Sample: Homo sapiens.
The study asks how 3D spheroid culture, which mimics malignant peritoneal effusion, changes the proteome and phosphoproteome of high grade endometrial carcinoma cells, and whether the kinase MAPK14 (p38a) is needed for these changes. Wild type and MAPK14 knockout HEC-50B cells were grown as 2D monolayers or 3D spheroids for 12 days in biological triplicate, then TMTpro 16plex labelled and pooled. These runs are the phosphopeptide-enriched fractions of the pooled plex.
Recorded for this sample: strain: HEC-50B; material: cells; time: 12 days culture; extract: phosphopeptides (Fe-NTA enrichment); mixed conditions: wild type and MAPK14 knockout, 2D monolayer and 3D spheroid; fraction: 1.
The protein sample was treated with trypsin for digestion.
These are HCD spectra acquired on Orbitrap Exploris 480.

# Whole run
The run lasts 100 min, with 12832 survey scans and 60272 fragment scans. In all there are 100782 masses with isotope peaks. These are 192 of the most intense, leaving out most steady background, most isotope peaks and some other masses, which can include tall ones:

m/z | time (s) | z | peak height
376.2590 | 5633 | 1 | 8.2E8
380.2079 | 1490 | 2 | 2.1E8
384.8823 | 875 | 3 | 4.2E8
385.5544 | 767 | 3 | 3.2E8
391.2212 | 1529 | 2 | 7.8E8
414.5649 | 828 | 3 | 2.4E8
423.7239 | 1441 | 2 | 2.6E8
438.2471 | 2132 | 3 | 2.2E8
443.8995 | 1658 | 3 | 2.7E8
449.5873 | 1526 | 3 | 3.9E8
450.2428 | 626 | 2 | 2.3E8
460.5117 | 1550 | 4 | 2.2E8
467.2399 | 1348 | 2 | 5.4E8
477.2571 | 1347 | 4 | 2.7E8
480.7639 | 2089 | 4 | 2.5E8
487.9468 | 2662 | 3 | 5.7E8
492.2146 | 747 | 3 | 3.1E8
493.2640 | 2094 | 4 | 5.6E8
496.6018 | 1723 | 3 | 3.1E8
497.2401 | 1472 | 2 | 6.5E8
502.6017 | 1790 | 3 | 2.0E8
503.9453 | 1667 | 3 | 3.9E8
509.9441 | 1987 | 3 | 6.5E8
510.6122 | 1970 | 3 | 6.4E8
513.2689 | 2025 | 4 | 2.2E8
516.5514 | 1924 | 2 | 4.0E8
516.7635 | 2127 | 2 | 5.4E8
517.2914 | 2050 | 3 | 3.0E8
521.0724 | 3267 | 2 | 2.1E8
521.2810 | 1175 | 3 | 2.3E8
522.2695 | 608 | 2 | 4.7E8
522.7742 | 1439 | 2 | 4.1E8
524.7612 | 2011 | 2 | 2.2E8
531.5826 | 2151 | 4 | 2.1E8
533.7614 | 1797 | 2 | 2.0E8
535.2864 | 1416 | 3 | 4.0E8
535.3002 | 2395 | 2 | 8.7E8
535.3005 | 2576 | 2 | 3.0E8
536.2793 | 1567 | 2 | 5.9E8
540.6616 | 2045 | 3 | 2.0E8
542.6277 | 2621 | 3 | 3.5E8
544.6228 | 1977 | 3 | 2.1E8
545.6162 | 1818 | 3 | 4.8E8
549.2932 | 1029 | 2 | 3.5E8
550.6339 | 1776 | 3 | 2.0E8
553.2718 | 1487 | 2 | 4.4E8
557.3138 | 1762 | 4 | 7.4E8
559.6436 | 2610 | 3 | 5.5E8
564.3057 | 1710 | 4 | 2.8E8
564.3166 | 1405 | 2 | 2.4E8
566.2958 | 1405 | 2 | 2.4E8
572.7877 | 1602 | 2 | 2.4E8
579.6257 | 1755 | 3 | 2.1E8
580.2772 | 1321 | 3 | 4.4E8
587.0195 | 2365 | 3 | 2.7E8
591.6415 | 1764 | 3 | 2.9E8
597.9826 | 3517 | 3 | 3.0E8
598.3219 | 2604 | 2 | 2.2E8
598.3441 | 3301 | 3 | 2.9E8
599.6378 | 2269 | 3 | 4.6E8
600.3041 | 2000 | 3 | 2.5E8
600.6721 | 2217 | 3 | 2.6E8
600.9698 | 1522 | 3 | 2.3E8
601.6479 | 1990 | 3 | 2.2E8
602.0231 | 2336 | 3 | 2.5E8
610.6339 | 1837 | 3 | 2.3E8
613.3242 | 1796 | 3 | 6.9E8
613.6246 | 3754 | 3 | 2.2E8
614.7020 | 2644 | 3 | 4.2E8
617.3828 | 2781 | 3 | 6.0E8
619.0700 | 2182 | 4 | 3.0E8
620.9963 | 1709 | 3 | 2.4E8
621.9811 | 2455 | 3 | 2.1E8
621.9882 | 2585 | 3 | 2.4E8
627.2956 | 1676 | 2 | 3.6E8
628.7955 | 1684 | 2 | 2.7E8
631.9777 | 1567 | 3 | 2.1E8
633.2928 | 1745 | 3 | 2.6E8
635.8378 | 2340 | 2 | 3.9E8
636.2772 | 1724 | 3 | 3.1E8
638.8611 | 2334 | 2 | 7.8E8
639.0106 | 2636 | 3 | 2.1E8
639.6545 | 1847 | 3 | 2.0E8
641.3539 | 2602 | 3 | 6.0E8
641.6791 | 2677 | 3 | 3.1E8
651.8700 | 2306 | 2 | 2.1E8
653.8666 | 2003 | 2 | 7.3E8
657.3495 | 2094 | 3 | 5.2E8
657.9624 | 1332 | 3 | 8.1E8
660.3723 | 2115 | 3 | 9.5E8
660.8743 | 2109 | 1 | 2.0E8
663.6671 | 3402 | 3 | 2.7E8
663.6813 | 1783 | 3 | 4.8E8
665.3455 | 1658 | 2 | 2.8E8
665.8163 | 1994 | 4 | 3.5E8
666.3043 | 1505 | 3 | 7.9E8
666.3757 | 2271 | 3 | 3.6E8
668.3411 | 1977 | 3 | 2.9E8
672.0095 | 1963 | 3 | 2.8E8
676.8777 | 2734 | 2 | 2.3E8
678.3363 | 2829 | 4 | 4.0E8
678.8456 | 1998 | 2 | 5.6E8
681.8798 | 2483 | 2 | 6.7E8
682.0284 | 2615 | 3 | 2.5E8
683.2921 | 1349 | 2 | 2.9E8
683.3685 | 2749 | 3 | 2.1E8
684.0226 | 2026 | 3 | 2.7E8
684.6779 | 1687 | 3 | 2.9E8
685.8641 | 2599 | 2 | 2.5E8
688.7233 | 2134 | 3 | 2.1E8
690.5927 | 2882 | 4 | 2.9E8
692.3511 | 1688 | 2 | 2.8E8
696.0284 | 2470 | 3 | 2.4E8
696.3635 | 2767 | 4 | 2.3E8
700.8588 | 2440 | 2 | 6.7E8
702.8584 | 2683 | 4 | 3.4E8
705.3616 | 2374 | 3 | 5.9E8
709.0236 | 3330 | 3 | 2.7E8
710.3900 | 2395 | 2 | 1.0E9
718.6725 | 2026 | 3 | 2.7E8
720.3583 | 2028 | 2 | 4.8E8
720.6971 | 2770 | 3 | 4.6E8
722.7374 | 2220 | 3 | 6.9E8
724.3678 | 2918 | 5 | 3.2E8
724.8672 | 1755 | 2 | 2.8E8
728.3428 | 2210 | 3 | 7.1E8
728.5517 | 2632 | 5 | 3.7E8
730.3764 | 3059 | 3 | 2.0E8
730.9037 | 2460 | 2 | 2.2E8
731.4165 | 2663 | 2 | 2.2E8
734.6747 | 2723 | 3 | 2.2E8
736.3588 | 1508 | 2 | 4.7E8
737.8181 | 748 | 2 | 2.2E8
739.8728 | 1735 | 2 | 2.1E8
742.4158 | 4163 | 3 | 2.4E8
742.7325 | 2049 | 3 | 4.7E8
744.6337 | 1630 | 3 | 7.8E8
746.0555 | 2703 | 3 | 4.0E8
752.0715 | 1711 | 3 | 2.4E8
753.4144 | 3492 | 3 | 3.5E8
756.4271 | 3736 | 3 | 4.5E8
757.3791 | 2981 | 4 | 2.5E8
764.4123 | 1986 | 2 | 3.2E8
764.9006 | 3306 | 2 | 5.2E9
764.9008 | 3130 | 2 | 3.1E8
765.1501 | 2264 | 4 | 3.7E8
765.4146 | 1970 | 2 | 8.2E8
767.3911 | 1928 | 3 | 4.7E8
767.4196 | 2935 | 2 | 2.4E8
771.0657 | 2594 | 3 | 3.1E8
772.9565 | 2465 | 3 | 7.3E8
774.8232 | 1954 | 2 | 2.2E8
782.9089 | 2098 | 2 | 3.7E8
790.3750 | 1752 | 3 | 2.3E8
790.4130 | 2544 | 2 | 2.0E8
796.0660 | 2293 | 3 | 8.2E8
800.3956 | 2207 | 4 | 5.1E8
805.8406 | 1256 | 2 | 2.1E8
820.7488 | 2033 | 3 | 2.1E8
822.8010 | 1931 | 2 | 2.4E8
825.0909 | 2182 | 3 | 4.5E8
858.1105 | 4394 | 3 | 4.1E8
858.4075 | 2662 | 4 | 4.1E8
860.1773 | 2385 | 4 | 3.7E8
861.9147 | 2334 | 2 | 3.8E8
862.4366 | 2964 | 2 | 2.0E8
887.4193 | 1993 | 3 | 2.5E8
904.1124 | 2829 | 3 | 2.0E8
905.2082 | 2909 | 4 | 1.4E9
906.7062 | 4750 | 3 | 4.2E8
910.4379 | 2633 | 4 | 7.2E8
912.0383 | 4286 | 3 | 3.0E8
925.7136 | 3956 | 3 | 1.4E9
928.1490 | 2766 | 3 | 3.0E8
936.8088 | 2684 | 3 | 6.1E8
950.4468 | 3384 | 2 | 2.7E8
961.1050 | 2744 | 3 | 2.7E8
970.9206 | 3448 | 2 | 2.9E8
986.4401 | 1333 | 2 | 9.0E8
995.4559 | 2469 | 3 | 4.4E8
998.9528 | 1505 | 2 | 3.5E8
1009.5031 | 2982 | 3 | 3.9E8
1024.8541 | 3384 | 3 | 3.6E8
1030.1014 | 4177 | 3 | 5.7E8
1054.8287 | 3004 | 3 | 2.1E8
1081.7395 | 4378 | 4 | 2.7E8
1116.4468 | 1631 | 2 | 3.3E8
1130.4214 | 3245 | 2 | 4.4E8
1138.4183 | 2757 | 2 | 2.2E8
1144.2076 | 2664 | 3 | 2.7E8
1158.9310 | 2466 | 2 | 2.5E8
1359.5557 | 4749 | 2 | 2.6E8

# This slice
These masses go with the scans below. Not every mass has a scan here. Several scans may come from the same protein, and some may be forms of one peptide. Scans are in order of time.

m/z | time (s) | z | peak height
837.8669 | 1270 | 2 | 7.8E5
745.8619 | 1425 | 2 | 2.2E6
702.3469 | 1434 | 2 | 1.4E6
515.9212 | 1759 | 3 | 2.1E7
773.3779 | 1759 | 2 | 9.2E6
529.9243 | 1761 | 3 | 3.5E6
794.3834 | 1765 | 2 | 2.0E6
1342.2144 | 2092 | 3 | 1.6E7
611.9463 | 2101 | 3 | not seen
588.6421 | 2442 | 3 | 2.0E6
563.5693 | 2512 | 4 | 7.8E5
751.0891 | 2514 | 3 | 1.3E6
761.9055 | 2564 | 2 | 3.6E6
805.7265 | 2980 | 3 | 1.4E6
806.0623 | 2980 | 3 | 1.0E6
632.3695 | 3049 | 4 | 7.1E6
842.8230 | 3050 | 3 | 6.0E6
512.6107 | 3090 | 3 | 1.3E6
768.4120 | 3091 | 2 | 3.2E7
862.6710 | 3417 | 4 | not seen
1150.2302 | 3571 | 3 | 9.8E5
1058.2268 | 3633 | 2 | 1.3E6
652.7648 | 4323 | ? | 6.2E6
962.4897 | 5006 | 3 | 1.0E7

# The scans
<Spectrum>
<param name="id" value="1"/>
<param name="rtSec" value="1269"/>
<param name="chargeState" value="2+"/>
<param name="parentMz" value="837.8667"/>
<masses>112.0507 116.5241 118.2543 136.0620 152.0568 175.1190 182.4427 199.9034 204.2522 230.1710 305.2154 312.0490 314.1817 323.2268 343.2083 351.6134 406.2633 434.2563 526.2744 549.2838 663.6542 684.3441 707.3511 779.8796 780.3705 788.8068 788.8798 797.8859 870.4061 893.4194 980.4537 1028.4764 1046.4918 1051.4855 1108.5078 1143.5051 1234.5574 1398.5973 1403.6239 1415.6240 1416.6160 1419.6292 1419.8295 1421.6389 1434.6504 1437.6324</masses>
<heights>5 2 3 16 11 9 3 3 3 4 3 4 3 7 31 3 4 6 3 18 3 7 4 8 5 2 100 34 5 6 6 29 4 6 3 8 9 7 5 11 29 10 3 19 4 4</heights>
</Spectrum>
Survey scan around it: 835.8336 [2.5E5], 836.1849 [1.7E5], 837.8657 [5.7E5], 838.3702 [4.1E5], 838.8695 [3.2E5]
Assignment: [TMTpro]-EDGTGESAGGS[Phospho]PAR
Probability: 99%
Assignments:
175.1190 y(1)
305.2154 tag ion
343.2083 y(3)
406.2633 a(1)
434.2563 b(1)
526.2744 y(6)-H3PO4
549.2838 b(2)
684.3441 y(8)-H3PO4
707.3511 b(4)
788.8798 prec-H3PO4 2+
870.4061 y(10)-H3PO4
893.4194 b(6)
980.4537 b(7)
1028.4764 y(12)-H3PO4
1051.4855 b(8)
1108.5078 b(9)
1143.5051 y(13)-H3PO4
1234.5574 b(11)-H3PO4

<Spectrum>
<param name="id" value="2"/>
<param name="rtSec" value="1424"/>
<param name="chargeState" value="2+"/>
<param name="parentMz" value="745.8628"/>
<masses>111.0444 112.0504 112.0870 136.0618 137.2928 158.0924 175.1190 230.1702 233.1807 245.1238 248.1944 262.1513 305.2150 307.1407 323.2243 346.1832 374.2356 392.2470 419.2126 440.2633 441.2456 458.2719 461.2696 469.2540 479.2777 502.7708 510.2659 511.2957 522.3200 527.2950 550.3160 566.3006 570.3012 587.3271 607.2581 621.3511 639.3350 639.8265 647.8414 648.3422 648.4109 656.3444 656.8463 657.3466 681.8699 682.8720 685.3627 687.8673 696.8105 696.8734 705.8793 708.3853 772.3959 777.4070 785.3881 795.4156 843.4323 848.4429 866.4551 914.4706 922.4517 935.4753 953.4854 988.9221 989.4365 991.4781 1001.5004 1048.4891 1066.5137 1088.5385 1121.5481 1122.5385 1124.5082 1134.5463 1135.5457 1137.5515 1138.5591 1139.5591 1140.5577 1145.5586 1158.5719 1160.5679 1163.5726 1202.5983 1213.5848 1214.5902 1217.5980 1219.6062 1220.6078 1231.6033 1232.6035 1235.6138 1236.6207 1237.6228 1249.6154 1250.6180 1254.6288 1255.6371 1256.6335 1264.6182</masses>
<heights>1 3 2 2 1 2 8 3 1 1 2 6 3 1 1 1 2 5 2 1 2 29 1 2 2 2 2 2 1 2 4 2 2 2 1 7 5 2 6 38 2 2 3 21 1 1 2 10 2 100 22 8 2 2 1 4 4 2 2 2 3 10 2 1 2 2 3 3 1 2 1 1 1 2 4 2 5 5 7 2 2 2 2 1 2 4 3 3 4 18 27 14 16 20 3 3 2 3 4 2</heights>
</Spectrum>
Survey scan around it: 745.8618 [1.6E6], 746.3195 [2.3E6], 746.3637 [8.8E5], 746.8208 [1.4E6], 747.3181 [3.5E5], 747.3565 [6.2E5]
Assignment: [TMTpro]-SSAASSAS[Phospho]PVSR
Probability: 99%
Assignments:
112.0870 imm(R-NH3)
158.0924 y(1)-NH3
175.1190 y(1)
245.1238 y(2)-NH3
262.1513 y(2)
305.2150 tag ion
392.2470 b(1)
440.2633 y(4)-H2O
441.2456 y(4)-NH3
458.2719 y(4)
461.2696 b(2)-H2O
479.2777 b(2)
522.3200 a(3)
527.2950 y(5)-H3PO4
550.3160 b(3)
607.2581 y(5)-H2O
621.3511 b(4)
685.3627 y(7)-H3PO4
696.8734 prec-H3PO4 2+
708.3853 b(5)
772.3959 y(8)-H3PO4
777.4070 b(6)-H2O
795.4156 b(6)
843.4323 y(9)-H3PO4
848.4429 b(7)-H2O
866.4551 b(7)
914.4706 y(10)-H3PO4
935.4753 b(8)-H3PO4
1001.5004 y(11)-H3PO4

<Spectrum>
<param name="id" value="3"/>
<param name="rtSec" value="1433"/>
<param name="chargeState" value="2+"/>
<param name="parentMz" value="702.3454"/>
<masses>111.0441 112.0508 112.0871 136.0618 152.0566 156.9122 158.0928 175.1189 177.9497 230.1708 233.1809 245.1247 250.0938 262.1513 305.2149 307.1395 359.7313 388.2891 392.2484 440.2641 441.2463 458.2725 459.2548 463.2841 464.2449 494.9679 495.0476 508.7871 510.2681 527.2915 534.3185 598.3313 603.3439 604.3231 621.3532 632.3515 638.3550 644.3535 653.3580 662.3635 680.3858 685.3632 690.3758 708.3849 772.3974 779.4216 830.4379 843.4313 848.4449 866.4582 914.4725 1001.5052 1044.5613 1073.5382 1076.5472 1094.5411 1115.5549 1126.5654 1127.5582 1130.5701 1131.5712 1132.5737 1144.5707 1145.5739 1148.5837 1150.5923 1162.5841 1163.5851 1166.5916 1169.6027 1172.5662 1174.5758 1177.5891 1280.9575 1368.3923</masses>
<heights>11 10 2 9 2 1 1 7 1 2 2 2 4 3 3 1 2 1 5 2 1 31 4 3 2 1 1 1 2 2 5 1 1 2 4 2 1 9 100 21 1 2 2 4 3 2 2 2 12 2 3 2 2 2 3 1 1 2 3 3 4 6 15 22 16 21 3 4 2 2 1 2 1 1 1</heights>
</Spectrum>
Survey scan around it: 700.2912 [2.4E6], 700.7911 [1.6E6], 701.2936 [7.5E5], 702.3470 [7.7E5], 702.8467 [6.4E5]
Compared with scan 2, the neutral mass is about 87.03 Da lighter. Recurring here: that scan's b(1), y(1), y(2) and y(4). Shifted by that mass: that scan's b(3) to 463.2841 (b(2) here), b(4) to 534.3185 (b(3) here), b(5) to 621.3532 (b(4) here), b(6) to 708.3849 (b(5) here), b(7) to 779.4216 (b(6) here).
Assignment: [TMTpro]-SAASSAS[Phospho]PVSR
Probability: 99%
Assignments:
112.0871 imm(R-NH3)
158.0928 y(1)-NH3
175.1189 y(1)
245.1247 y(2)-NH3
262.1513 y(2)
305.2149 tag ion
392.2484 b(1)
440.2641 y(4)-H2O
441.2463 y(4)-NH3
458.2725 y(4)
463.2841 b(2)
527.2915 y(5)-H3PO4
534.3185 b(3)
598.3313 y(6)-H3PO4
603.3439 b(4)-H2O
621.3532 b(4)
653.3580 prec-H3PO4 2+
680.3858 a(5)
685.3632 y(7)-H3PO4
690.3758 b(5)-H2O
708.3849 b(5)
772.3974 y(8)-H3PO4
779.4216 b(6)
843.4313 y(9)-H3PO4
848.4449 b(7)-H3PO4
914.4725 y(10)-H3PO4
1044.5613 b(9)-H3PO4

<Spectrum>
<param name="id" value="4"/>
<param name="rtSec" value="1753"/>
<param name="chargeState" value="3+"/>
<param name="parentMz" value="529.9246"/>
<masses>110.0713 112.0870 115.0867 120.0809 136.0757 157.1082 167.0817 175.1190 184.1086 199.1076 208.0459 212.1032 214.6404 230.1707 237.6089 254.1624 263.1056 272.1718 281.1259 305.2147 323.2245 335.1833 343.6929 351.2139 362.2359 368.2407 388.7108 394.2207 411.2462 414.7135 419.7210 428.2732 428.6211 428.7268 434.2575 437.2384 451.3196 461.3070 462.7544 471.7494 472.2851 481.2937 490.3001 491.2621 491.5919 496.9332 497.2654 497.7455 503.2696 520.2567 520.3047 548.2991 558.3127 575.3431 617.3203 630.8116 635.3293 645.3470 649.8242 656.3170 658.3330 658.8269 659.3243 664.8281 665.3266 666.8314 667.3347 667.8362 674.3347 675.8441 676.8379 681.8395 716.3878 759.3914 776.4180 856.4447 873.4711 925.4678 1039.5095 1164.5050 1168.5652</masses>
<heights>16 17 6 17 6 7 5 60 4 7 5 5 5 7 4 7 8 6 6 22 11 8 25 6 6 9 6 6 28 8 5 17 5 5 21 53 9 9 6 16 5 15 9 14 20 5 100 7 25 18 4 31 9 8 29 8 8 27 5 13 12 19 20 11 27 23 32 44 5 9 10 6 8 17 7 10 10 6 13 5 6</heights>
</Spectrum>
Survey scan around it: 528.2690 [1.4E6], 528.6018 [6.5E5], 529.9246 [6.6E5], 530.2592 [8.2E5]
Assignment: [TMTpro]-ENS[Phospho]PNSFPRR
Probability: 99%
Assignments:
112.0870 imm(R-NH3)
120.0809 imm(F)
157.1082 y(1)-H2O
175.1190 y(1)
184.1086 PN-CO internal
212.1032 PN internal
214.6404 y(3) 2+
254.1624 PR internal
305.2147 tag ion
388.7108 y(6) 2+
411.2462 y(3)-NH3
428.2732 y(3)
428.7268 y(7)-NH3 2+
434.2575 b(1)
437.2384 y(7) 2+
471.7494 y(8)-H3PO4 2+
497.2654 prec-H3PO4 3+
520.3047 a(2)
548.2991 b(2)
558.3127 y(4)-NH3
575.3431 y(4)
617.3203 b(3)-H3PO4
645.3470 y(5)-NH3
759.3914 y(6)-NH3
776.4180 y(6)
856.4447 y(7)-NH3
873.4711 y(7)

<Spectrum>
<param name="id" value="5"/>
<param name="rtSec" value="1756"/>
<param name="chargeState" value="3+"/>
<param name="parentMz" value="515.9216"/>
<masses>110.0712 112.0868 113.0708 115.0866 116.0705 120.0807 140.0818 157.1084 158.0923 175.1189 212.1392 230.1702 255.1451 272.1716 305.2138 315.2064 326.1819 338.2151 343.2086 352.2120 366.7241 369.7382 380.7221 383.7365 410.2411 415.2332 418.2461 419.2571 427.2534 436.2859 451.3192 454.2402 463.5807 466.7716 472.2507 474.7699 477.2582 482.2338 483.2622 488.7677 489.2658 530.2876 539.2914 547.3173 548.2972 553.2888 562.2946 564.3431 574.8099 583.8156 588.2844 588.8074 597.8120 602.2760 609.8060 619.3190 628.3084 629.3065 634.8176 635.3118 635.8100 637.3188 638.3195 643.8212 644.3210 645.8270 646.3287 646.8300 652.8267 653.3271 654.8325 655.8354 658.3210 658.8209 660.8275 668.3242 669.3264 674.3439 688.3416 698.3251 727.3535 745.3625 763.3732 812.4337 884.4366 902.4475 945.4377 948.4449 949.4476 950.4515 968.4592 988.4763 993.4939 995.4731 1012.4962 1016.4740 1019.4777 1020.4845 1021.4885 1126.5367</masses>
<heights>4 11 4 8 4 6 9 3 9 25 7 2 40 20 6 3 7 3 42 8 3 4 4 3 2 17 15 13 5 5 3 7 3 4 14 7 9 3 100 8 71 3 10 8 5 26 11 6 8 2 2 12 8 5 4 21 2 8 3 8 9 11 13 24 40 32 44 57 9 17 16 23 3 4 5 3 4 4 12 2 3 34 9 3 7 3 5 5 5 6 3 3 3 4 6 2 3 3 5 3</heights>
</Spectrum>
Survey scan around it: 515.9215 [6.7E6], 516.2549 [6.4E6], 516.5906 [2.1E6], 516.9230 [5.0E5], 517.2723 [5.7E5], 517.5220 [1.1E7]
Assignment: [TMTpro]-NQRGS[Phospho]FEAPR
Probability: 99%
Assignments:
112.0868 imm(R-NH3)
120.0807 imm(F)
157.1084 y(1)-H2O
158.0923 y(1)-NH3
175.1189 y(1)
255.1451 y(2)-NH3
272.1716 y(2)
305.2138 tag ion
326.1819 y(3)-NH3
343.2086 y(3)
352.2120 b(3) 2+
380.7221 b(4) 2+
415.2332 b(5)-H3PO4 2+
419.2571 b(1)
454.2402 y(4)-H2O
472.2507 y(4)
483.2622 prec-H3PO4 3+
488.7677 b(6)-H3PO4 2+
530.2876 b(2)-NH3
547.3173 b(2)
553.2888 b(7)-H3PO4 2+
588.8074 b(8)-H3PO4 2+
602.2760 b(7) 2+
619.3190 y(5)
688.3416 y(6)-H3PO4
745.3625 y(7)-H3PO4

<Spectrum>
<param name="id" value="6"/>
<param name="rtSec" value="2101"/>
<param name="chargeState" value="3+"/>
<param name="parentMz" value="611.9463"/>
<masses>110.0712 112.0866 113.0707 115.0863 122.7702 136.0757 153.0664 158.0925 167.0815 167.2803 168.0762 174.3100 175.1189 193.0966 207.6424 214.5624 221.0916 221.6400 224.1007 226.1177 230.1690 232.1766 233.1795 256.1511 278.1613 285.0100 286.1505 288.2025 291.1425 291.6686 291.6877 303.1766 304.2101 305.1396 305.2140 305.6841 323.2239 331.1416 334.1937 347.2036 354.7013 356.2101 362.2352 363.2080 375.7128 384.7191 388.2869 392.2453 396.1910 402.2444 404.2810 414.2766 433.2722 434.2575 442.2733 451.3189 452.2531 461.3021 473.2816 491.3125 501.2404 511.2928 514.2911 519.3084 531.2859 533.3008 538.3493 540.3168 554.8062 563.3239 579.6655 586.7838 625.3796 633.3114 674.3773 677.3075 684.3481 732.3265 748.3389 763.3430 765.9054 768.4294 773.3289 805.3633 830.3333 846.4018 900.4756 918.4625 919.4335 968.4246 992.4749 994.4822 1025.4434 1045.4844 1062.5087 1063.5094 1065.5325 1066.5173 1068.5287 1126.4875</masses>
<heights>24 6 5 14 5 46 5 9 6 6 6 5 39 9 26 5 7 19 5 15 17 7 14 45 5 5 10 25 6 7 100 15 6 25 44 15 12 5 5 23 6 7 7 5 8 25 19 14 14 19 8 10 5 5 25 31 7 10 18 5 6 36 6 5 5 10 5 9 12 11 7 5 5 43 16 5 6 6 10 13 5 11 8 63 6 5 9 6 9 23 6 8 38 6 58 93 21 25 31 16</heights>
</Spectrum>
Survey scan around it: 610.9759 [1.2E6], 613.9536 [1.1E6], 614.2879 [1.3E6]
Assignment: [TMTpro]-HS[Phospho]VTGYGDC[Carbamidomethyl]AVGAR
Probability: 99%
Assignments:
110.0712 imm(H)
112.0866 imm(R-NH3)
136.0757 imm(Y)
158.0925 y(1)-NH3
175.1189 y(1)
221.6400 b(1) 2+
256.1511 b(2)-H3PO4 2+
286.1505 y(3)-NH3
303.1766 y(3)
305.1396 b(2) 2+
305.2140 tag ion
305.6841 b(3)-H3PO4 2+
331.1416 C[Carbamidomethyl]AV internal
356.2101 b(4)-H3PO4 2+
384.7191 b(5)-H3PO4 2+
396.1910 b(4)-H2O 2+
402.2444 y(4)
414.2766 a(1)
442.2733 b(1)
473.2816 y(5)
511.2928 b(2)-H3PO4
633.3114 y(6)
748.3389 y(7)
768.4294 b(5)-H3PO4
805.3633 y(8)
968.4246 y(9)
1025.4434 y(10)
1126.4875 y(11)

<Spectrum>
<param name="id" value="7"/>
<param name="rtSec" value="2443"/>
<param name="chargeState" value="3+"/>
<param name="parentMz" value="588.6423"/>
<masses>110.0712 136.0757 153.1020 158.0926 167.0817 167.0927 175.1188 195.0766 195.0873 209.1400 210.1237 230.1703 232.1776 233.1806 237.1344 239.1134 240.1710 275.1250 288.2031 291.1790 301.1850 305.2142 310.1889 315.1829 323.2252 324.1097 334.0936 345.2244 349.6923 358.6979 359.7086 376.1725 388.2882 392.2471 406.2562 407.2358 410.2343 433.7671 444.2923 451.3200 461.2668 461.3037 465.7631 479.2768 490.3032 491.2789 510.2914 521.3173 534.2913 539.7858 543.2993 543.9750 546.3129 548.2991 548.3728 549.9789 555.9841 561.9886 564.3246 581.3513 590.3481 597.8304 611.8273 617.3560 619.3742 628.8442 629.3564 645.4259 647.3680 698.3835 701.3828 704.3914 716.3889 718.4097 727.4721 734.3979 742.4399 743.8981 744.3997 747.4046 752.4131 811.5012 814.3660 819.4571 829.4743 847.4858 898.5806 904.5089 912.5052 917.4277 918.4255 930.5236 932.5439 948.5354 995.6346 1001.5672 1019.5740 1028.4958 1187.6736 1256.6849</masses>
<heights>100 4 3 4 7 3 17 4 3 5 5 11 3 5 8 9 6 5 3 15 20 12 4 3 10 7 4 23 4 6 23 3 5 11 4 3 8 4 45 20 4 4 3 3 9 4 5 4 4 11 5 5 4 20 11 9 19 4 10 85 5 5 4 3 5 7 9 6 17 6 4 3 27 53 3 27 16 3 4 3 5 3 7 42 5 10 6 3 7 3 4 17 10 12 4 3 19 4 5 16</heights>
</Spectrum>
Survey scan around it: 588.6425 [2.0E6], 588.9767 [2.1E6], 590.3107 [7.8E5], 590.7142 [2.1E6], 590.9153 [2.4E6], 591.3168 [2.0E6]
Assignment: [TMTpro]-SSS[Phospho]VSLTHHVGLR
Probability: 90%
Could also be: [TMTpro]-SS[Phospho]SVSLTHHVGLR 10%
The doubt is over which residue is modified.
Assignments, taking the likeliest candidate:
110.0712 imm(H)
158.0926 y(1)-NH3
175.1188 y(1)
209.1400 HV-CO internal
237.1344 HV internal
239.1134 TH internal
275.1250 HH internal
288.2031 y(2)
291.1790 y(5) 2+
305.2142 tag ion
345.2244 y(3)
359.7086 y(6) 2+
376.1725 THH internal
392.2471 b(1)
410.2343 y(7) 2+
444.2923 y(4)
461.2668 b(2)-H2O
479.2768 b(2)
510.2914 y(9) 2+
543.2993 b(8)-H3PO4 2+
548.2991 b(3)-H3PO4
555.9841 prec-H3PO4 3+
564.3246 y(5)-NH3
581.3513 y(5)
611.8273 b(9)-H3PO4 2+
647.3680 b(4)-H3PO4
701.3828 y(6)-NH3
718.4097 y(6)
734.3979 b(5)-H3PO4
814.3660 b(5)-H2O
819.4571 y(7)
847.4858 b(6)-H3PO4
932.5439 y(8)
948.5354 b(7)-H3PO4
1001.5672 y(9)-H2O
1019.5740 y(9)
1028.4958 b(7)-H2O
1187.6736 y(11)-H3PO4

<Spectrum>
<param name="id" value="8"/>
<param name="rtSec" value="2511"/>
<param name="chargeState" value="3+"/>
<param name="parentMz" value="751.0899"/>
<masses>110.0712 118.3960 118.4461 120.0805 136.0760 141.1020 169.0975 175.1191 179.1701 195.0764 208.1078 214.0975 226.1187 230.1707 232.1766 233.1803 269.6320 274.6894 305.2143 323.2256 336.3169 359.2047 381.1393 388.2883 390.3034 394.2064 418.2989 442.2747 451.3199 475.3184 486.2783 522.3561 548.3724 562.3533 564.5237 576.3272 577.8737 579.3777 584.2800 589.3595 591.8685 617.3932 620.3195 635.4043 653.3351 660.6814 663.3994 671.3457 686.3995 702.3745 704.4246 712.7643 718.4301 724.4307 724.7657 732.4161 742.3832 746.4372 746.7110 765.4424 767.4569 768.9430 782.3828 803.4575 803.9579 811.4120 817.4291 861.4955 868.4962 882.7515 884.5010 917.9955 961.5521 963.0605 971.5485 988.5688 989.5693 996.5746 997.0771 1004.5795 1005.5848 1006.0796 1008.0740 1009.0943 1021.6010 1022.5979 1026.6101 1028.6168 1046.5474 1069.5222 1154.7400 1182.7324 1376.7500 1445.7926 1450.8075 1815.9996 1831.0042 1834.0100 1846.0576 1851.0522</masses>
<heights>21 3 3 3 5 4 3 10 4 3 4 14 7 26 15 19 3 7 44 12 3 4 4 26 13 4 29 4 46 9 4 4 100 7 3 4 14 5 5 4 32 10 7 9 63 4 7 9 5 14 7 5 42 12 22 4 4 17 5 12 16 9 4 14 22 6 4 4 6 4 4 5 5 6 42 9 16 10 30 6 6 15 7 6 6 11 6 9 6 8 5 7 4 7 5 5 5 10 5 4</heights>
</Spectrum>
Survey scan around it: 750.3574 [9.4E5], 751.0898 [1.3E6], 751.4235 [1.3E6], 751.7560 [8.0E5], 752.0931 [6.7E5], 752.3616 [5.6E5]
Assignment: [TMTpro]-IGSTSK[TMTpro]PQES[Phospho]PK[TMTpro]
Probability: 99%
Assignments:
274.6894 y(2) 2+
305.2143 tag ion
390.3034 a(1)
418.2989 b(1)
451.3199 y(1)
475.3184 b(2)
486.2783 y(6)-H3PO4 2+
548.3724 y(2)
562.3533 b(3)
591.8685 b(6) 2+
617.3932 y(3)-H3PO4
635.4043 a(4)
663.3994 b(4)
704.4246 b(8) 2+
718.4301 prec-H3PO4 3+
732.4161 b(5)-H2O
746.4372 y(4)-H3PO4
768.9430 b(9) 2+
803.4575 b(10)-H3PO4 2+
803.9579 b(10)-H3PO4 2+ M+1
868.4962 y(11)-H3PO4 2+
971.5485 y(6)-H3PO4
1069.5222 y(6)
1154.7400 a(6)
1182.7324 b(6)

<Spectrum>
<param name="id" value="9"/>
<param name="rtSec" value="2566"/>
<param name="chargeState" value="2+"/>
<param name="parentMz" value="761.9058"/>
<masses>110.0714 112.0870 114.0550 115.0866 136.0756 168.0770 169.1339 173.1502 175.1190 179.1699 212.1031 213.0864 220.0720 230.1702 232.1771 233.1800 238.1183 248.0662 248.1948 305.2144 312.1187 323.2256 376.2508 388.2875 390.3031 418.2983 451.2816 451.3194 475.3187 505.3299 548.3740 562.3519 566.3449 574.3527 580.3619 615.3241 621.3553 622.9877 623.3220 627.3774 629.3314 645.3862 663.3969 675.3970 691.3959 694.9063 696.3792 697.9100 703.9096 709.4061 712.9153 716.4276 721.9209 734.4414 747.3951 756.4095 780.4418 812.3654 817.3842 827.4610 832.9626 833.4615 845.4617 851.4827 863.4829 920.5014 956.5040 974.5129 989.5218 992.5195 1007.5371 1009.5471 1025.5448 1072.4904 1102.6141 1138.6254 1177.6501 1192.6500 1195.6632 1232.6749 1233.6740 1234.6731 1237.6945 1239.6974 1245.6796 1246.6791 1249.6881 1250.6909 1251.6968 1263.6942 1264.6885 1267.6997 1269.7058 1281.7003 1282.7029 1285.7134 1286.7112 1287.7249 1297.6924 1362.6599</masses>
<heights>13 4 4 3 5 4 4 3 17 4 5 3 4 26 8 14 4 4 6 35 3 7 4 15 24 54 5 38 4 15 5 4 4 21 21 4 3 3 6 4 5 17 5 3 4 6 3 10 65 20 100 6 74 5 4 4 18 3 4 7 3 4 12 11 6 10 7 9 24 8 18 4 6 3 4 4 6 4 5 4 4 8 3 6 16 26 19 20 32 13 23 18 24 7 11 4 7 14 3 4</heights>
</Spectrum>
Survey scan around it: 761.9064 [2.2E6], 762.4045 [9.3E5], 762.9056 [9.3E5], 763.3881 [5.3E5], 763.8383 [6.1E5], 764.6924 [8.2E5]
Assignment: [TMTpro]-LSS[Phospho]AAEEK[TMTpro]
Probability: 99%
Assignments:
305.2144 tag ion
390.3031 a(1)
418.2983 b(1)
451.3194 y(1)
505.3299 b(2)
562.3519 y(2)-H2O
574.3527 b(3)-H3PO4
580.3619 y(2)
645.3862 b(4)-H3PO4
691.3959 y(3)-H2O
709.4061 y(3)
712.9153 prec-H3PO4 2+
716.4276 b(5)-H3PO4
780.4418 y(4)
833.4615 y(5)-H2O
845.4617 b(6)-H3PO4
851.4827 y(5)
920.5014 y(6)-H3PO4
974.5129 b(7)-H3PO4
1007.5371 y(7)-H3PO4
1072.4904 b(7)

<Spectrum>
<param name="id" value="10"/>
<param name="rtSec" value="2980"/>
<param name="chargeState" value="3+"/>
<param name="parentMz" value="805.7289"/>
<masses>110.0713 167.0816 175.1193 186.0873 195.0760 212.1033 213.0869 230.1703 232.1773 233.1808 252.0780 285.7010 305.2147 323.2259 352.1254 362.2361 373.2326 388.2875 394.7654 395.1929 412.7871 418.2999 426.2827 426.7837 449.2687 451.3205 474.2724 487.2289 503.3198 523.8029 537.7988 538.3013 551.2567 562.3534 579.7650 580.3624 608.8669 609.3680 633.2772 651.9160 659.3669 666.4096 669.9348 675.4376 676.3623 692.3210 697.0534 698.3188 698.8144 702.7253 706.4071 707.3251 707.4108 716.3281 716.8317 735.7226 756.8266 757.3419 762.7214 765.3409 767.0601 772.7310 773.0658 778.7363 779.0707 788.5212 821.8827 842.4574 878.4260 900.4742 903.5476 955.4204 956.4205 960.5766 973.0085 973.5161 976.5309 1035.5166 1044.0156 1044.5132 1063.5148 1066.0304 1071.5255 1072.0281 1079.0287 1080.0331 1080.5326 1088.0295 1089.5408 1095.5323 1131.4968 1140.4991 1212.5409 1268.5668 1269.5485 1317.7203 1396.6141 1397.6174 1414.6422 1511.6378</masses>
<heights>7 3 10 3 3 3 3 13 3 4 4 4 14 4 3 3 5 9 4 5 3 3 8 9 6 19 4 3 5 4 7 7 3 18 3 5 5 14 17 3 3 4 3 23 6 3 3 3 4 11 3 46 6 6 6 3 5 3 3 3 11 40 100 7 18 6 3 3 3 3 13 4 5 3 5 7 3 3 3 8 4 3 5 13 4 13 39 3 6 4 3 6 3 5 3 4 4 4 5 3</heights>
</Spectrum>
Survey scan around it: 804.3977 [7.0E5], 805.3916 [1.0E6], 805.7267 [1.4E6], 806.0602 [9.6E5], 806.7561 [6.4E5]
Assignment: [TMTpro]-GSLLLDGAGAGGAGGS[Phospho]RPC[Carbamidomethyl]SNR selected as M+1
Probability: 99%
Assignments:
175.1193 y(1)
186.0873 GAG internal
305.2147 tag ion
362.2361 b(1)
395.1929 y(6) 2+
449.2687 b(2)
562.3534 b(3)
633.2772 y(5)
675.4376 b(4)
707.3251 y(16)-H3PO4 2+
772.7310 prec-H3PO4 3+
773.0658 prec-H3PO4 3+ M+1
788.5212 b(5)
842.4574 b(17)-H3PO4 2+
903.5476 b(6)
960.5766 b(7)
1063.5148 b(20) 2+

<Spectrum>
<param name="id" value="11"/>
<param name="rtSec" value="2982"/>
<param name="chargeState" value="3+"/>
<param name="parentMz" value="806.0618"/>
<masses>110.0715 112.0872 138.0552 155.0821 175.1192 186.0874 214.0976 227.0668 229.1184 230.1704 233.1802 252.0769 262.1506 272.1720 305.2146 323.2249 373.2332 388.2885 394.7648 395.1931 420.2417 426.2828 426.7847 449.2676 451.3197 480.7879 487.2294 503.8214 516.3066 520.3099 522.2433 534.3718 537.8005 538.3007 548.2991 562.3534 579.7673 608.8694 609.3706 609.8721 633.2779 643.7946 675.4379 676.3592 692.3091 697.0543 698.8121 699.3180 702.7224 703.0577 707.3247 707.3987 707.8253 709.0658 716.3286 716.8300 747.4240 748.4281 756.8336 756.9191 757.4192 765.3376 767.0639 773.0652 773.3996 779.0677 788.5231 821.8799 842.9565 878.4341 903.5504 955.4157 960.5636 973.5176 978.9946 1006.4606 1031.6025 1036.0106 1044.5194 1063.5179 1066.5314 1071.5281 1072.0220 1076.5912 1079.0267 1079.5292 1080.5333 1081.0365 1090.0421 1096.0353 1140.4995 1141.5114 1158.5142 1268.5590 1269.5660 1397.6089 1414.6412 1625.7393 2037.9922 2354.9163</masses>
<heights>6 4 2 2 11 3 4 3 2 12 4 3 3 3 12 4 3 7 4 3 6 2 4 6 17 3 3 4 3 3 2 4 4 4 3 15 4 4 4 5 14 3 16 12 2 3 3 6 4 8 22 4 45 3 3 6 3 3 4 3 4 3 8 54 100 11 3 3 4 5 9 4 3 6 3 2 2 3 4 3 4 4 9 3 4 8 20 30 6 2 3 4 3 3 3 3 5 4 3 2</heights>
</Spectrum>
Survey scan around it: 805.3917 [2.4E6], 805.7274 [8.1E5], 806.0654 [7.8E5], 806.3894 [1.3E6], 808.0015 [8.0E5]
Assignment: [TMTpro]-GSLLLDGAGAGGAGGS[Phospho]RPC[Carbamidomethyl]SNR selected as M+2
Probability: 95%
Assignments:
112.0872 imm(R-NH3)
175.1192 y(1)
305.2146 tag ion
395.1931 y(6) 2+
449.2676 b(2)
522.2433 y(10)-H3PO4 2+
562.3534 b(3)
633.2779 y(5)
675.4379 b(4)
707.3247 y(16)-H3PO4 2+
707.8253 y(16)-H3PO4 2+ M+1
788.5231 b(5)
903.5504 b(6)
960.5636 b(7)
1031.6025 b(8)
1063.5179 b(20) 2+
1071.5281 b(21)-H3PO4 2+
1072.0220 b(21)-H3PO4 2+ M+1

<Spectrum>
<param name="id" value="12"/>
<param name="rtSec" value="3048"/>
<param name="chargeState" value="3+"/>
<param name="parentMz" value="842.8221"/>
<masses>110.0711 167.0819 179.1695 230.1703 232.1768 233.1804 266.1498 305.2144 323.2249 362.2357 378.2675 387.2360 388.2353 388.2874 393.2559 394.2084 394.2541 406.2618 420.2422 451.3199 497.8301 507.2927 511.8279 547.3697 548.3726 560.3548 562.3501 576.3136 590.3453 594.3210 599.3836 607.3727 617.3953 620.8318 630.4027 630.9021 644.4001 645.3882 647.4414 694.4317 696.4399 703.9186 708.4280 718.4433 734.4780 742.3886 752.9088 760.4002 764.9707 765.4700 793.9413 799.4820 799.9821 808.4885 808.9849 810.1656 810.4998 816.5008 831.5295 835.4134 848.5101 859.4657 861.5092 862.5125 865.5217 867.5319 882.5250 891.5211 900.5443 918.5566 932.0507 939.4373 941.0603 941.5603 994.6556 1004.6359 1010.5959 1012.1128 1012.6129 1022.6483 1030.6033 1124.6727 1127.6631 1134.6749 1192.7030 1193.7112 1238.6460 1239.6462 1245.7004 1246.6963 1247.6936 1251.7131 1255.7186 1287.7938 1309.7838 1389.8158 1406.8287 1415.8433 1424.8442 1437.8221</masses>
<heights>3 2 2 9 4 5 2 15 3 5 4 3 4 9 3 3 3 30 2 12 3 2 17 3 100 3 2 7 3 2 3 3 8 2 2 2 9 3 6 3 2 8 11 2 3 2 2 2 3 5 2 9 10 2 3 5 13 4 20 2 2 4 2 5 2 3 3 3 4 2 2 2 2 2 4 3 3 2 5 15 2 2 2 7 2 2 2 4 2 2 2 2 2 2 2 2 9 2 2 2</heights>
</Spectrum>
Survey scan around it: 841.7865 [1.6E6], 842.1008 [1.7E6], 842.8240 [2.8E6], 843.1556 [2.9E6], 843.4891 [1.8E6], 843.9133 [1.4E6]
Assignment: [TMTpro]-TPSK[TMTpro]PPAQLS[Phospho]PSVPK[TMTpro]
Probability: 99%
Assignments:
266.1498 PPA internal
305.2144 tag ion
378.2675 a(1)
394.2084 PPAQ internal
406.2618 b(1)
451.3199 y(1)
507.2927 PPAQL internal
511.8279 b(4) 2+
548.3726 y(2)
560.3548 b(5) 2+
562.3501 a(3)
590.3453 b(3)
599.3836 PSK[TMTpro]-H2O internal
617.3953 PSK[TMTpro] internal
644.4001 b(7) 2+
647.4414 y(3)
703.9186 y(11)-H3PO4 2+
708.4280 b(8) 2+
734.4780 y(4)
752.9088 y(11) 2+
764.9707 b(9) 2+
765.4700 b(9) 2+ M+1
799.4820 b(10)-H3PO4 2+
799.9821 b(10)-H3PO4 2+ M+1
810.1656 prec-H3PO4 3+
810.4998 prec-H3PO4 3+ M+1
831.5295 y(5)
891.5211 b(12)-H3PO4 2+
900.5443 y(6)-H3PO4
941.0603 b(13)-H3PO4 2+
941.5603 b(13)-H3PO4 2+ M+1
994.6556 a(4)
1004.6359 b(4)-H2O
1012.1128 y(14)-H3PO4 2+
1022.6483 b(4)
1287.7938 b(7)
1309.7838 y(10)-H3PO4
1406.8287 y(11)-H3PO4
1415.8433 b(8)

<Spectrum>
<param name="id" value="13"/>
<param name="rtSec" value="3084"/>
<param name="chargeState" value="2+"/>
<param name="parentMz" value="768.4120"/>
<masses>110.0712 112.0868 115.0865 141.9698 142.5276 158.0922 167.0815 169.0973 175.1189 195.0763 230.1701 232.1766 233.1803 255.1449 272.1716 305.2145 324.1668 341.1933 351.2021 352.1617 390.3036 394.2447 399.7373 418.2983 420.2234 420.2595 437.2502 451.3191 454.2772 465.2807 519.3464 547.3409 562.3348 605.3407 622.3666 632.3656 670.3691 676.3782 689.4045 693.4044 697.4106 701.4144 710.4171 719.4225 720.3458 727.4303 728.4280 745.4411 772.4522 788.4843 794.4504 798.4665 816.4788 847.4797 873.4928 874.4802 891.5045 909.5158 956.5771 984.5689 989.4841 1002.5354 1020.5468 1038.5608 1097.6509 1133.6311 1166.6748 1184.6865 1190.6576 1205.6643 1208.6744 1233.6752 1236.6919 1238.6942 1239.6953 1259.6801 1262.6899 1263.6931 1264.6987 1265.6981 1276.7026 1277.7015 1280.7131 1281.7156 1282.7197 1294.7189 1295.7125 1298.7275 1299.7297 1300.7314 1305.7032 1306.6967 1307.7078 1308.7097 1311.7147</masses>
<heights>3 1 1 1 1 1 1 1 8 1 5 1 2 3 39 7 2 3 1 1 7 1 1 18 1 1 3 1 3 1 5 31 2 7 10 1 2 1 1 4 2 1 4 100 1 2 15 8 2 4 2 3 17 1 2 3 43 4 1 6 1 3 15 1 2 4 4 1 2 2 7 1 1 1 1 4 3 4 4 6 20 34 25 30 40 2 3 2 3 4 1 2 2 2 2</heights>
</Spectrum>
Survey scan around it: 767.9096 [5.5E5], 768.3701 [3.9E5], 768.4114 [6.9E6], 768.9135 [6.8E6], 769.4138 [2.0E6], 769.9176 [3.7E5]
Assignment: [TMTpro]-LEPTAPALS[Phospho]PR
Probability: 99%
Assignments:
112.0868 imm(R-NH3)
158.0922 y(1)-NH3
169.0973 AP internal
175.1189 y(1)
255.1449 y(2)-NH3
272.1716 y(2)
305.2145 tag ion
341.1933 y(3)-H3PO4
352.1617 y(6)-NH3 2+
390.3036 a(1)
418.2983 b(1)
454.2772 y(4)-H3PO4
519.3464 a(2)
547.3409 b(2)
622.3666 y(6)-H3PO4
693.4044 y(7)-H3PO4
719.4225 prec-H3PO4 2+
720.3458 y(6)
727.4303 b(4)-H2O
745.4411 b(4)
788.4843 a(5)
794.4504 y(8)-H3PO4
798.4665 b(5)-H2O
816.4788 b(5)
891.5045 y(9)-H3PO4
956.5771 a(7)
984.5689 b(7)
989.4841 y(9)
1020.5468 y(10)-H3PO4
1097.6509 b(8)
1166.6748 b(9)-H3PO4

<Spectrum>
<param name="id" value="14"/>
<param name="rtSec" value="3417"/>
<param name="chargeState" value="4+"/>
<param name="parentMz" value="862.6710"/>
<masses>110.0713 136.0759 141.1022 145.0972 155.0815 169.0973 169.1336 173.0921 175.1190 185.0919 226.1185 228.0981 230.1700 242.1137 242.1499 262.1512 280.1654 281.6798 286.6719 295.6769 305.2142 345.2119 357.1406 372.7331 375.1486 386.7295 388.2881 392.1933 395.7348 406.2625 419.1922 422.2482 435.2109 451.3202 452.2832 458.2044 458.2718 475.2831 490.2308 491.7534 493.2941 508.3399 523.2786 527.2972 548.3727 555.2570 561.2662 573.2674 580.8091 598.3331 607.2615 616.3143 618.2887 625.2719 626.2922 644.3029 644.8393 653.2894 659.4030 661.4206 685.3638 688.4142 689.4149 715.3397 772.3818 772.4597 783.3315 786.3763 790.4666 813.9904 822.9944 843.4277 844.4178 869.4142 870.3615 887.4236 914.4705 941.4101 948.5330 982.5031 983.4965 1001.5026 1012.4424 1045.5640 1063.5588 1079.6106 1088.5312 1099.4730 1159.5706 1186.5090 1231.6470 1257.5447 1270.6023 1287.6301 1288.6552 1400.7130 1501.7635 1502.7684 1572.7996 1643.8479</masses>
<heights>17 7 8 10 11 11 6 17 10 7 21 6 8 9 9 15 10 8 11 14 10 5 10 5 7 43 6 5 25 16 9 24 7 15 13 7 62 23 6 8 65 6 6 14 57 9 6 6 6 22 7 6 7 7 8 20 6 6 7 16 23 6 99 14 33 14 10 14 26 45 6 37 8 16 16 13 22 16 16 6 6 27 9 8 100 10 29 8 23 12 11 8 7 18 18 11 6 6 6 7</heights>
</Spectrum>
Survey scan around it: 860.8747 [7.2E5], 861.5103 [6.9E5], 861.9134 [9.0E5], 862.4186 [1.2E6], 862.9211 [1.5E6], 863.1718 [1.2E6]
Relative to scan 2, this peptide measures about 1956.94 Da heavier. Shared peaks include that scan's y(1), y(2) and y(4).
Assignment: [TMTpro]-TSPVTASDPAGPSYAAATLQASSAASSAS[Phospho]PVSR
Probability: 99%
Assignments:
136.0759 imm(Y)
141.1022 PA-CO internal
145.0972 TA-CO internal
155.0815 GP internal
169.0973 PA internal
173.0921 TA internal
175.1190 y(1)
185.0919 SP internal
226.1185 PAG internal
242.1137 GPS internal
242.1499 LQ internal
262.1512 y(2)
305.2142 tag ion
375.1486 TASD internal
406.2625 b(1)
419.1922 PSYA internal
458.2718 y(4)
475.2831 b(2)-H2O
490.2308 PSYAA internal
493.2941 b(2)
527.2972 y(5)-H3PO4
561.2662 PSYAAA internal
573.2674 PAGPSY internal
598.3331 y(6)-H3PO4
607.2615 y(5)-H2O
625.2719 y(5)
661.4206 a(4)
685.3638 y(7)-H3PO4
689.4149 b(4)
715.3397 y(30) 4+
772.4597 b(5)-H2O
783.3315 y(7)
790.4666 b(5)
843.4277 y(9)-H3PO4
870.3615 y(8)
914.4705 y(10)-H3PO4
941.4101 y(9)
948.5330 b(7)
1001.5026 y(11)-H3PO4
1012.4424 y(10)
1063.5588 b(8)
1088.5312 y(12)-H3PO4
1099.4730 y(11)
1159.5706 y(13)-H3PO4
1186.5090 y(12)
1231.6470 b(10)
1257.5447 y(13)
1287.6301 y(14)-H3PO4
1400.7130 y(15)-H3PO4
1501.7635 y(16)-H3PO4
1502.7684 y(16)-H3PO4 M+1
1572.7996 y(17)-H3PO4
1643.8479 y(18)-H3PO4

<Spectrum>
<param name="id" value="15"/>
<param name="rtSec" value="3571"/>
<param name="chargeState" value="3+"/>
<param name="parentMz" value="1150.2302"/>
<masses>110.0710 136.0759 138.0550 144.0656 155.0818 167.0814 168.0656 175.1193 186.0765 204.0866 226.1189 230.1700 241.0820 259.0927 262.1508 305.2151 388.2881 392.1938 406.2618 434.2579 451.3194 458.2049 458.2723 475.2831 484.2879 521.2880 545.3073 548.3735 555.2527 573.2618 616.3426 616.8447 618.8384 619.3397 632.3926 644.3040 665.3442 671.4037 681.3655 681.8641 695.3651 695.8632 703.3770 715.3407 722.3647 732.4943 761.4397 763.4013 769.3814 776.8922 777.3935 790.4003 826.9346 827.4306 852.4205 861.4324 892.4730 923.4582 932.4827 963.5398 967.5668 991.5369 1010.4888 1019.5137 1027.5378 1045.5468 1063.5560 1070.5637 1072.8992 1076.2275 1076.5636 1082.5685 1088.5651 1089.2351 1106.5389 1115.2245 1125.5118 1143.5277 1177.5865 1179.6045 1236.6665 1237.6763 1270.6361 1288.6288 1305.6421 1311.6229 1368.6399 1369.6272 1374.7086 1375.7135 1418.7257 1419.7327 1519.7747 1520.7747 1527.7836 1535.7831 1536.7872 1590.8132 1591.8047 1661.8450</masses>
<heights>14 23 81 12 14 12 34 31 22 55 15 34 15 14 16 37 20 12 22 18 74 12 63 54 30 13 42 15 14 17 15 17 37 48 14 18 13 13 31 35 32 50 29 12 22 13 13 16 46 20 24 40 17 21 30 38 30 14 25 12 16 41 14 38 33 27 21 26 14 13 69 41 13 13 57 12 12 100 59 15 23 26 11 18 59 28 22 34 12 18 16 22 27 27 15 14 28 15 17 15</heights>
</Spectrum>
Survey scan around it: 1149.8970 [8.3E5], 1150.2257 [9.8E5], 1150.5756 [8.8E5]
Assignment: [TMTpro]-TS[Phospho]PVTASDPAGPSYAAATLQASSAASSASPVSR selected as M+1
Probability: 98%
Assignments:
136.0759 imm(Y)
175.1193 y(1)
226.1189 PAG internal
262.1508 y(2)
305.2151 tag ion
406.2618 b(1)
458.2723 y(4)
475.2831 b(2)-H3PO4
545.3073 y(5)
555.2527 b(2)-H2O
573.2618 b(2)
616.3426 y(6)
671.4037 b(4)-H3PO4
703.3770 y(7)
769.3814 b(4)
790.4003 y(8)
852.4205 b(5)-H2O
923.4582 b(6)-H2O
932.4827 y(10)
1010.4888 b(7)-H2O
1019.5137 y(11)
1045.5468 b(8)-H3PO4
1106.5389 y(12)
1125.5118 b(8)-H2O
1143.5277 b(8)
1177.5865 y(13)
1288.6288 y(14)-NH3
1305.6421 y(14)
1311.6229 b(10)
1368.6399 b(11)
1418.7257 y(15)
1419.7327 y(15) M+1
1519.7747 y(16)
1520.7747 y(16) M+1
1590.8132 y(17)
1591.8047 y(17) M+1
1661.8450 y(18)

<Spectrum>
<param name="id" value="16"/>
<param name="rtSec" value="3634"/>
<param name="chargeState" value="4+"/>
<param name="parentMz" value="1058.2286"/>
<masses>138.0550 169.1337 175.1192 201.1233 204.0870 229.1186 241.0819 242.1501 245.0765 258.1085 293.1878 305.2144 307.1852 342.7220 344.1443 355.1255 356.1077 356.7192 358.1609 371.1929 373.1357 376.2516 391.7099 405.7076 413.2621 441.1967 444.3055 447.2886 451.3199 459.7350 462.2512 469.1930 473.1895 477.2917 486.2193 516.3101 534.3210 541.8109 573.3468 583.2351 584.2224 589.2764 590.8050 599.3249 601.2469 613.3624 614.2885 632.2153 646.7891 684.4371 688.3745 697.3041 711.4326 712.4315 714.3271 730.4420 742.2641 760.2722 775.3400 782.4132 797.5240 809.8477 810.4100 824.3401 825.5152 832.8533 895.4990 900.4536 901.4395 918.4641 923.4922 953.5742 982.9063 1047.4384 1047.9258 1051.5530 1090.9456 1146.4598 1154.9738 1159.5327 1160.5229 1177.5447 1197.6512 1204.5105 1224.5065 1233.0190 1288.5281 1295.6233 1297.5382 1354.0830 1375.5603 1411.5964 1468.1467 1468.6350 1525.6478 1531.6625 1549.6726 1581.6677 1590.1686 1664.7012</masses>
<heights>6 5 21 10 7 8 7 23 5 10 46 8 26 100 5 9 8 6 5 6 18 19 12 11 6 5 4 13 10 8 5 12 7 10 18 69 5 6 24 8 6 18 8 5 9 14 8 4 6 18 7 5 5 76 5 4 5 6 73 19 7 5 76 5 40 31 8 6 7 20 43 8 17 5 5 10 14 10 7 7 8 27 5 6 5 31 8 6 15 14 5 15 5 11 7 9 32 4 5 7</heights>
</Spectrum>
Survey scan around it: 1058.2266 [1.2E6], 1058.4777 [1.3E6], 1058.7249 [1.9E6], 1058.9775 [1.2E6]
Assignment: [TMTpro]-AAS[Phospho]PVLQEDIDIEGVQSEGQDN[Deamidated]GAEDSGDTEDELRR
Probability: 90%
Assignments:
175.1192 y(1)
201.1233 DI-CO internal
229.1186 DI internal
242.1501 LQ internal
245.0765 ED internal
258.1085 QE internal
305.2144 tag ion
344.1443 DID internal
355.1255 QED-H2O internal
358.1609 EDI internal
371.1929 LQE internal
373.1357 QED internal
376.2516 b(1)
444.3055 y(3)
447.2886 b(2)
459.7350 y(7) 2+
473.1895 EDID internal
486.2193 LQED internal
516.3101 b(3)-H3PO4
573.3468 y(4)
589.2764 y(10) 2+
613.3624 b(4)-H3PO4
614.2885 b(3)
646.7891 y(11) 2+
688.3745 y(5)
712.4315 b(5)-H3PO4
775.3400 y(14) 2+
782.4132 a(5)
810.4100 b(5)
824.3401 y(15)-NH3 2+
825.5152 b(6)-H3PO4
832.8533 y(15) 2+
895.4990 a(6)
900.4536 y(7)-H2O
901.4395 y(7)-NH3
918.4641 y(7)
923.4922 b(6)
953.5742 b(7)-H3PO4
982.9063 y(18) 2+
1047.4384 y(19) 2+
1051.5530 b(7)
1090.9456 y(20) 2+
1146.4598 y(21)-NH3 2+
1154.9738 y(21) 2+
1159.5327 y(10)-H2O
1160.5229 y(10)-NH3
1177.5447 y(10)
1197.6512 b(9)-H3PO4
1204.5105 y(22) 2+
1224.5065 y(23)-NH3 2+
1233.0190 y(23) 2+
1288.5281 y(24)-H2O 2+
1295.6233 b(9)
1297.5382 y(24) 2+
1354.0830 y(25) 2+
1411.5964 y(26) 2+
1468.1467 y(27) 2+
1525.6478 y(28) 2+
1531.6625 y(14)-H2O
1549.6726 y(14)
1581.6677 y(29)-NH3 2+
1590.1686 y(29) 2+
1664.7012 y(15)

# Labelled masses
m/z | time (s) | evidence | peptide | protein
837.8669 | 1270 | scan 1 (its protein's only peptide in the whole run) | [TMTpro]-EDGTGESAGGS[Phospho]PAR | SNPH (rests on one peptide)
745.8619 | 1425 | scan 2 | [TMTpro]-SSAASSAS[Phospho]PVSR | XRCC1
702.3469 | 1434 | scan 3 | [TMTpro]-SAASSAS[Phospho]PVSR | XRCC1
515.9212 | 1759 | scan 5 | [TMTpro]-NQRGS[Phospho]FEAPR | AJUBA
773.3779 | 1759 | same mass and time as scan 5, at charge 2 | [TMTpro]-NQRGS[Phospho]FEAPR | AJUBA
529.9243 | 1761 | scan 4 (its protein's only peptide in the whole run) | [TMTpro]-ENS[Phospho]PNSFPRR | RELCH (rests on one peptide)
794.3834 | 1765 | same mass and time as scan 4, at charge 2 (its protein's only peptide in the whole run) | [TMTpro]-ENS[Phospho]PNSFPRR | RELCH (rests on one peptide)
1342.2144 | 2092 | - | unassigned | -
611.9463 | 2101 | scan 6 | [TMTpro]-HS[Phospho]VTGYGDC[Carbamidomethyl]AVGAR | AJUBA
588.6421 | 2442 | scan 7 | [TMTpro]-SSS[Phospho]VSLTHHVGLR (site uncertain) | PDE3B
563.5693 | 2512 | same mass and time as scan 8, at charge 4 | [TMTpro]-IGSTSK[TMTpro]PQES[Phospho]PK[TMTpro] | XRCC1
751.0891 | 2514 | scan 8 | [TMTpro]-IGSTSK[TMTpro]PQES[Phospho]PK[TMTpro] | XRCC1
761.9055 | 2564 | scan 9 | [TMTpro]-LSS[Phospho]AAEEK[TMTpro] | PDE3B
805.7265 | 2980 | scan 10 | [TMTpro]-GSLLLDGAGAGGAGGS[Phospho]RPC[Carbamidomethyl]SNR selected as M+1 | AJUBA
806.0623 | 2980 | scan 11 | [TMTpro]-GSLLLDGAGAGGAGGS[Phospho]RPC[Carbamidomethyl]SNR selected as M+2 | AJUBA
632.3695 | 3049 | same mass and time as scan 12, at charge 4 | [TMTpro]-TPSK[TMTpro]PPAQLS[Phospho]PSVPK[TMTpro] | XRCC1
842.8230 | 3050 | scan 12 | [TMTpro]-TPSK[TMTpro]PPAQLS[Phospho]PSVPK[TMTpro] | XRCC1
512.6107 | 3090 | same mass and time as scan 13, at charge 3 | [TMTpro]-LEPTAPALS[Phospho]PR | AJUBA
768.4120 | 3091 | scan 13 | [TMTpro]-LEPTAPALS[Phospho]PR | AJUBA
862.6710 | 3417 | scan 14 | [TMTpro]-TSPVTASDPAGPSYAAATLQASSAASSAS[Phospho]PVSR | XRCC1
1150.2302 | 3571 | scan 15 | [TMTpro]-TS[Phospho]PVTASDPAGPSYAAATLQASSAASSASPVSR selected as M+1 | XRCC1
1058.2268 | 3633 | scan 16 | [TMTpro]-AAS[Phospho]PVLQEDIDIEGVQSEGQDN[Deamidated]GAEDSGDTEDELRR | XRCC1
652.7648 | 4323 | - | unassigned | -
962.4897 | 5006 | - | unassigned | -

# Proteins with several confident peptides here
- Scans 2, 3, 8, 12, 14, 15 and 16: 6 peptides of DNA repair protein XRCC1 (XRCC1, P18887). These scans cover residues 198-230, 232-243, 257-271 and 459-494 of its 633 residues.
- Scans 5, 6, 10, 11 and 13: 4 peptides of LIM domain-containing protein ajuba (AJUBA, Q96IF1). These scans cover residues 75-84, 111-121, 140-161 and 262-275 of its 538 residues.
- Scans 7 and 9: 2 peptides of cGMP-inhibited 3',5'-cyclic phosphodiesterase 3B (PDE3B, Q13370). These scans cover residues 278-285 and 493-505 of its 1112 residues.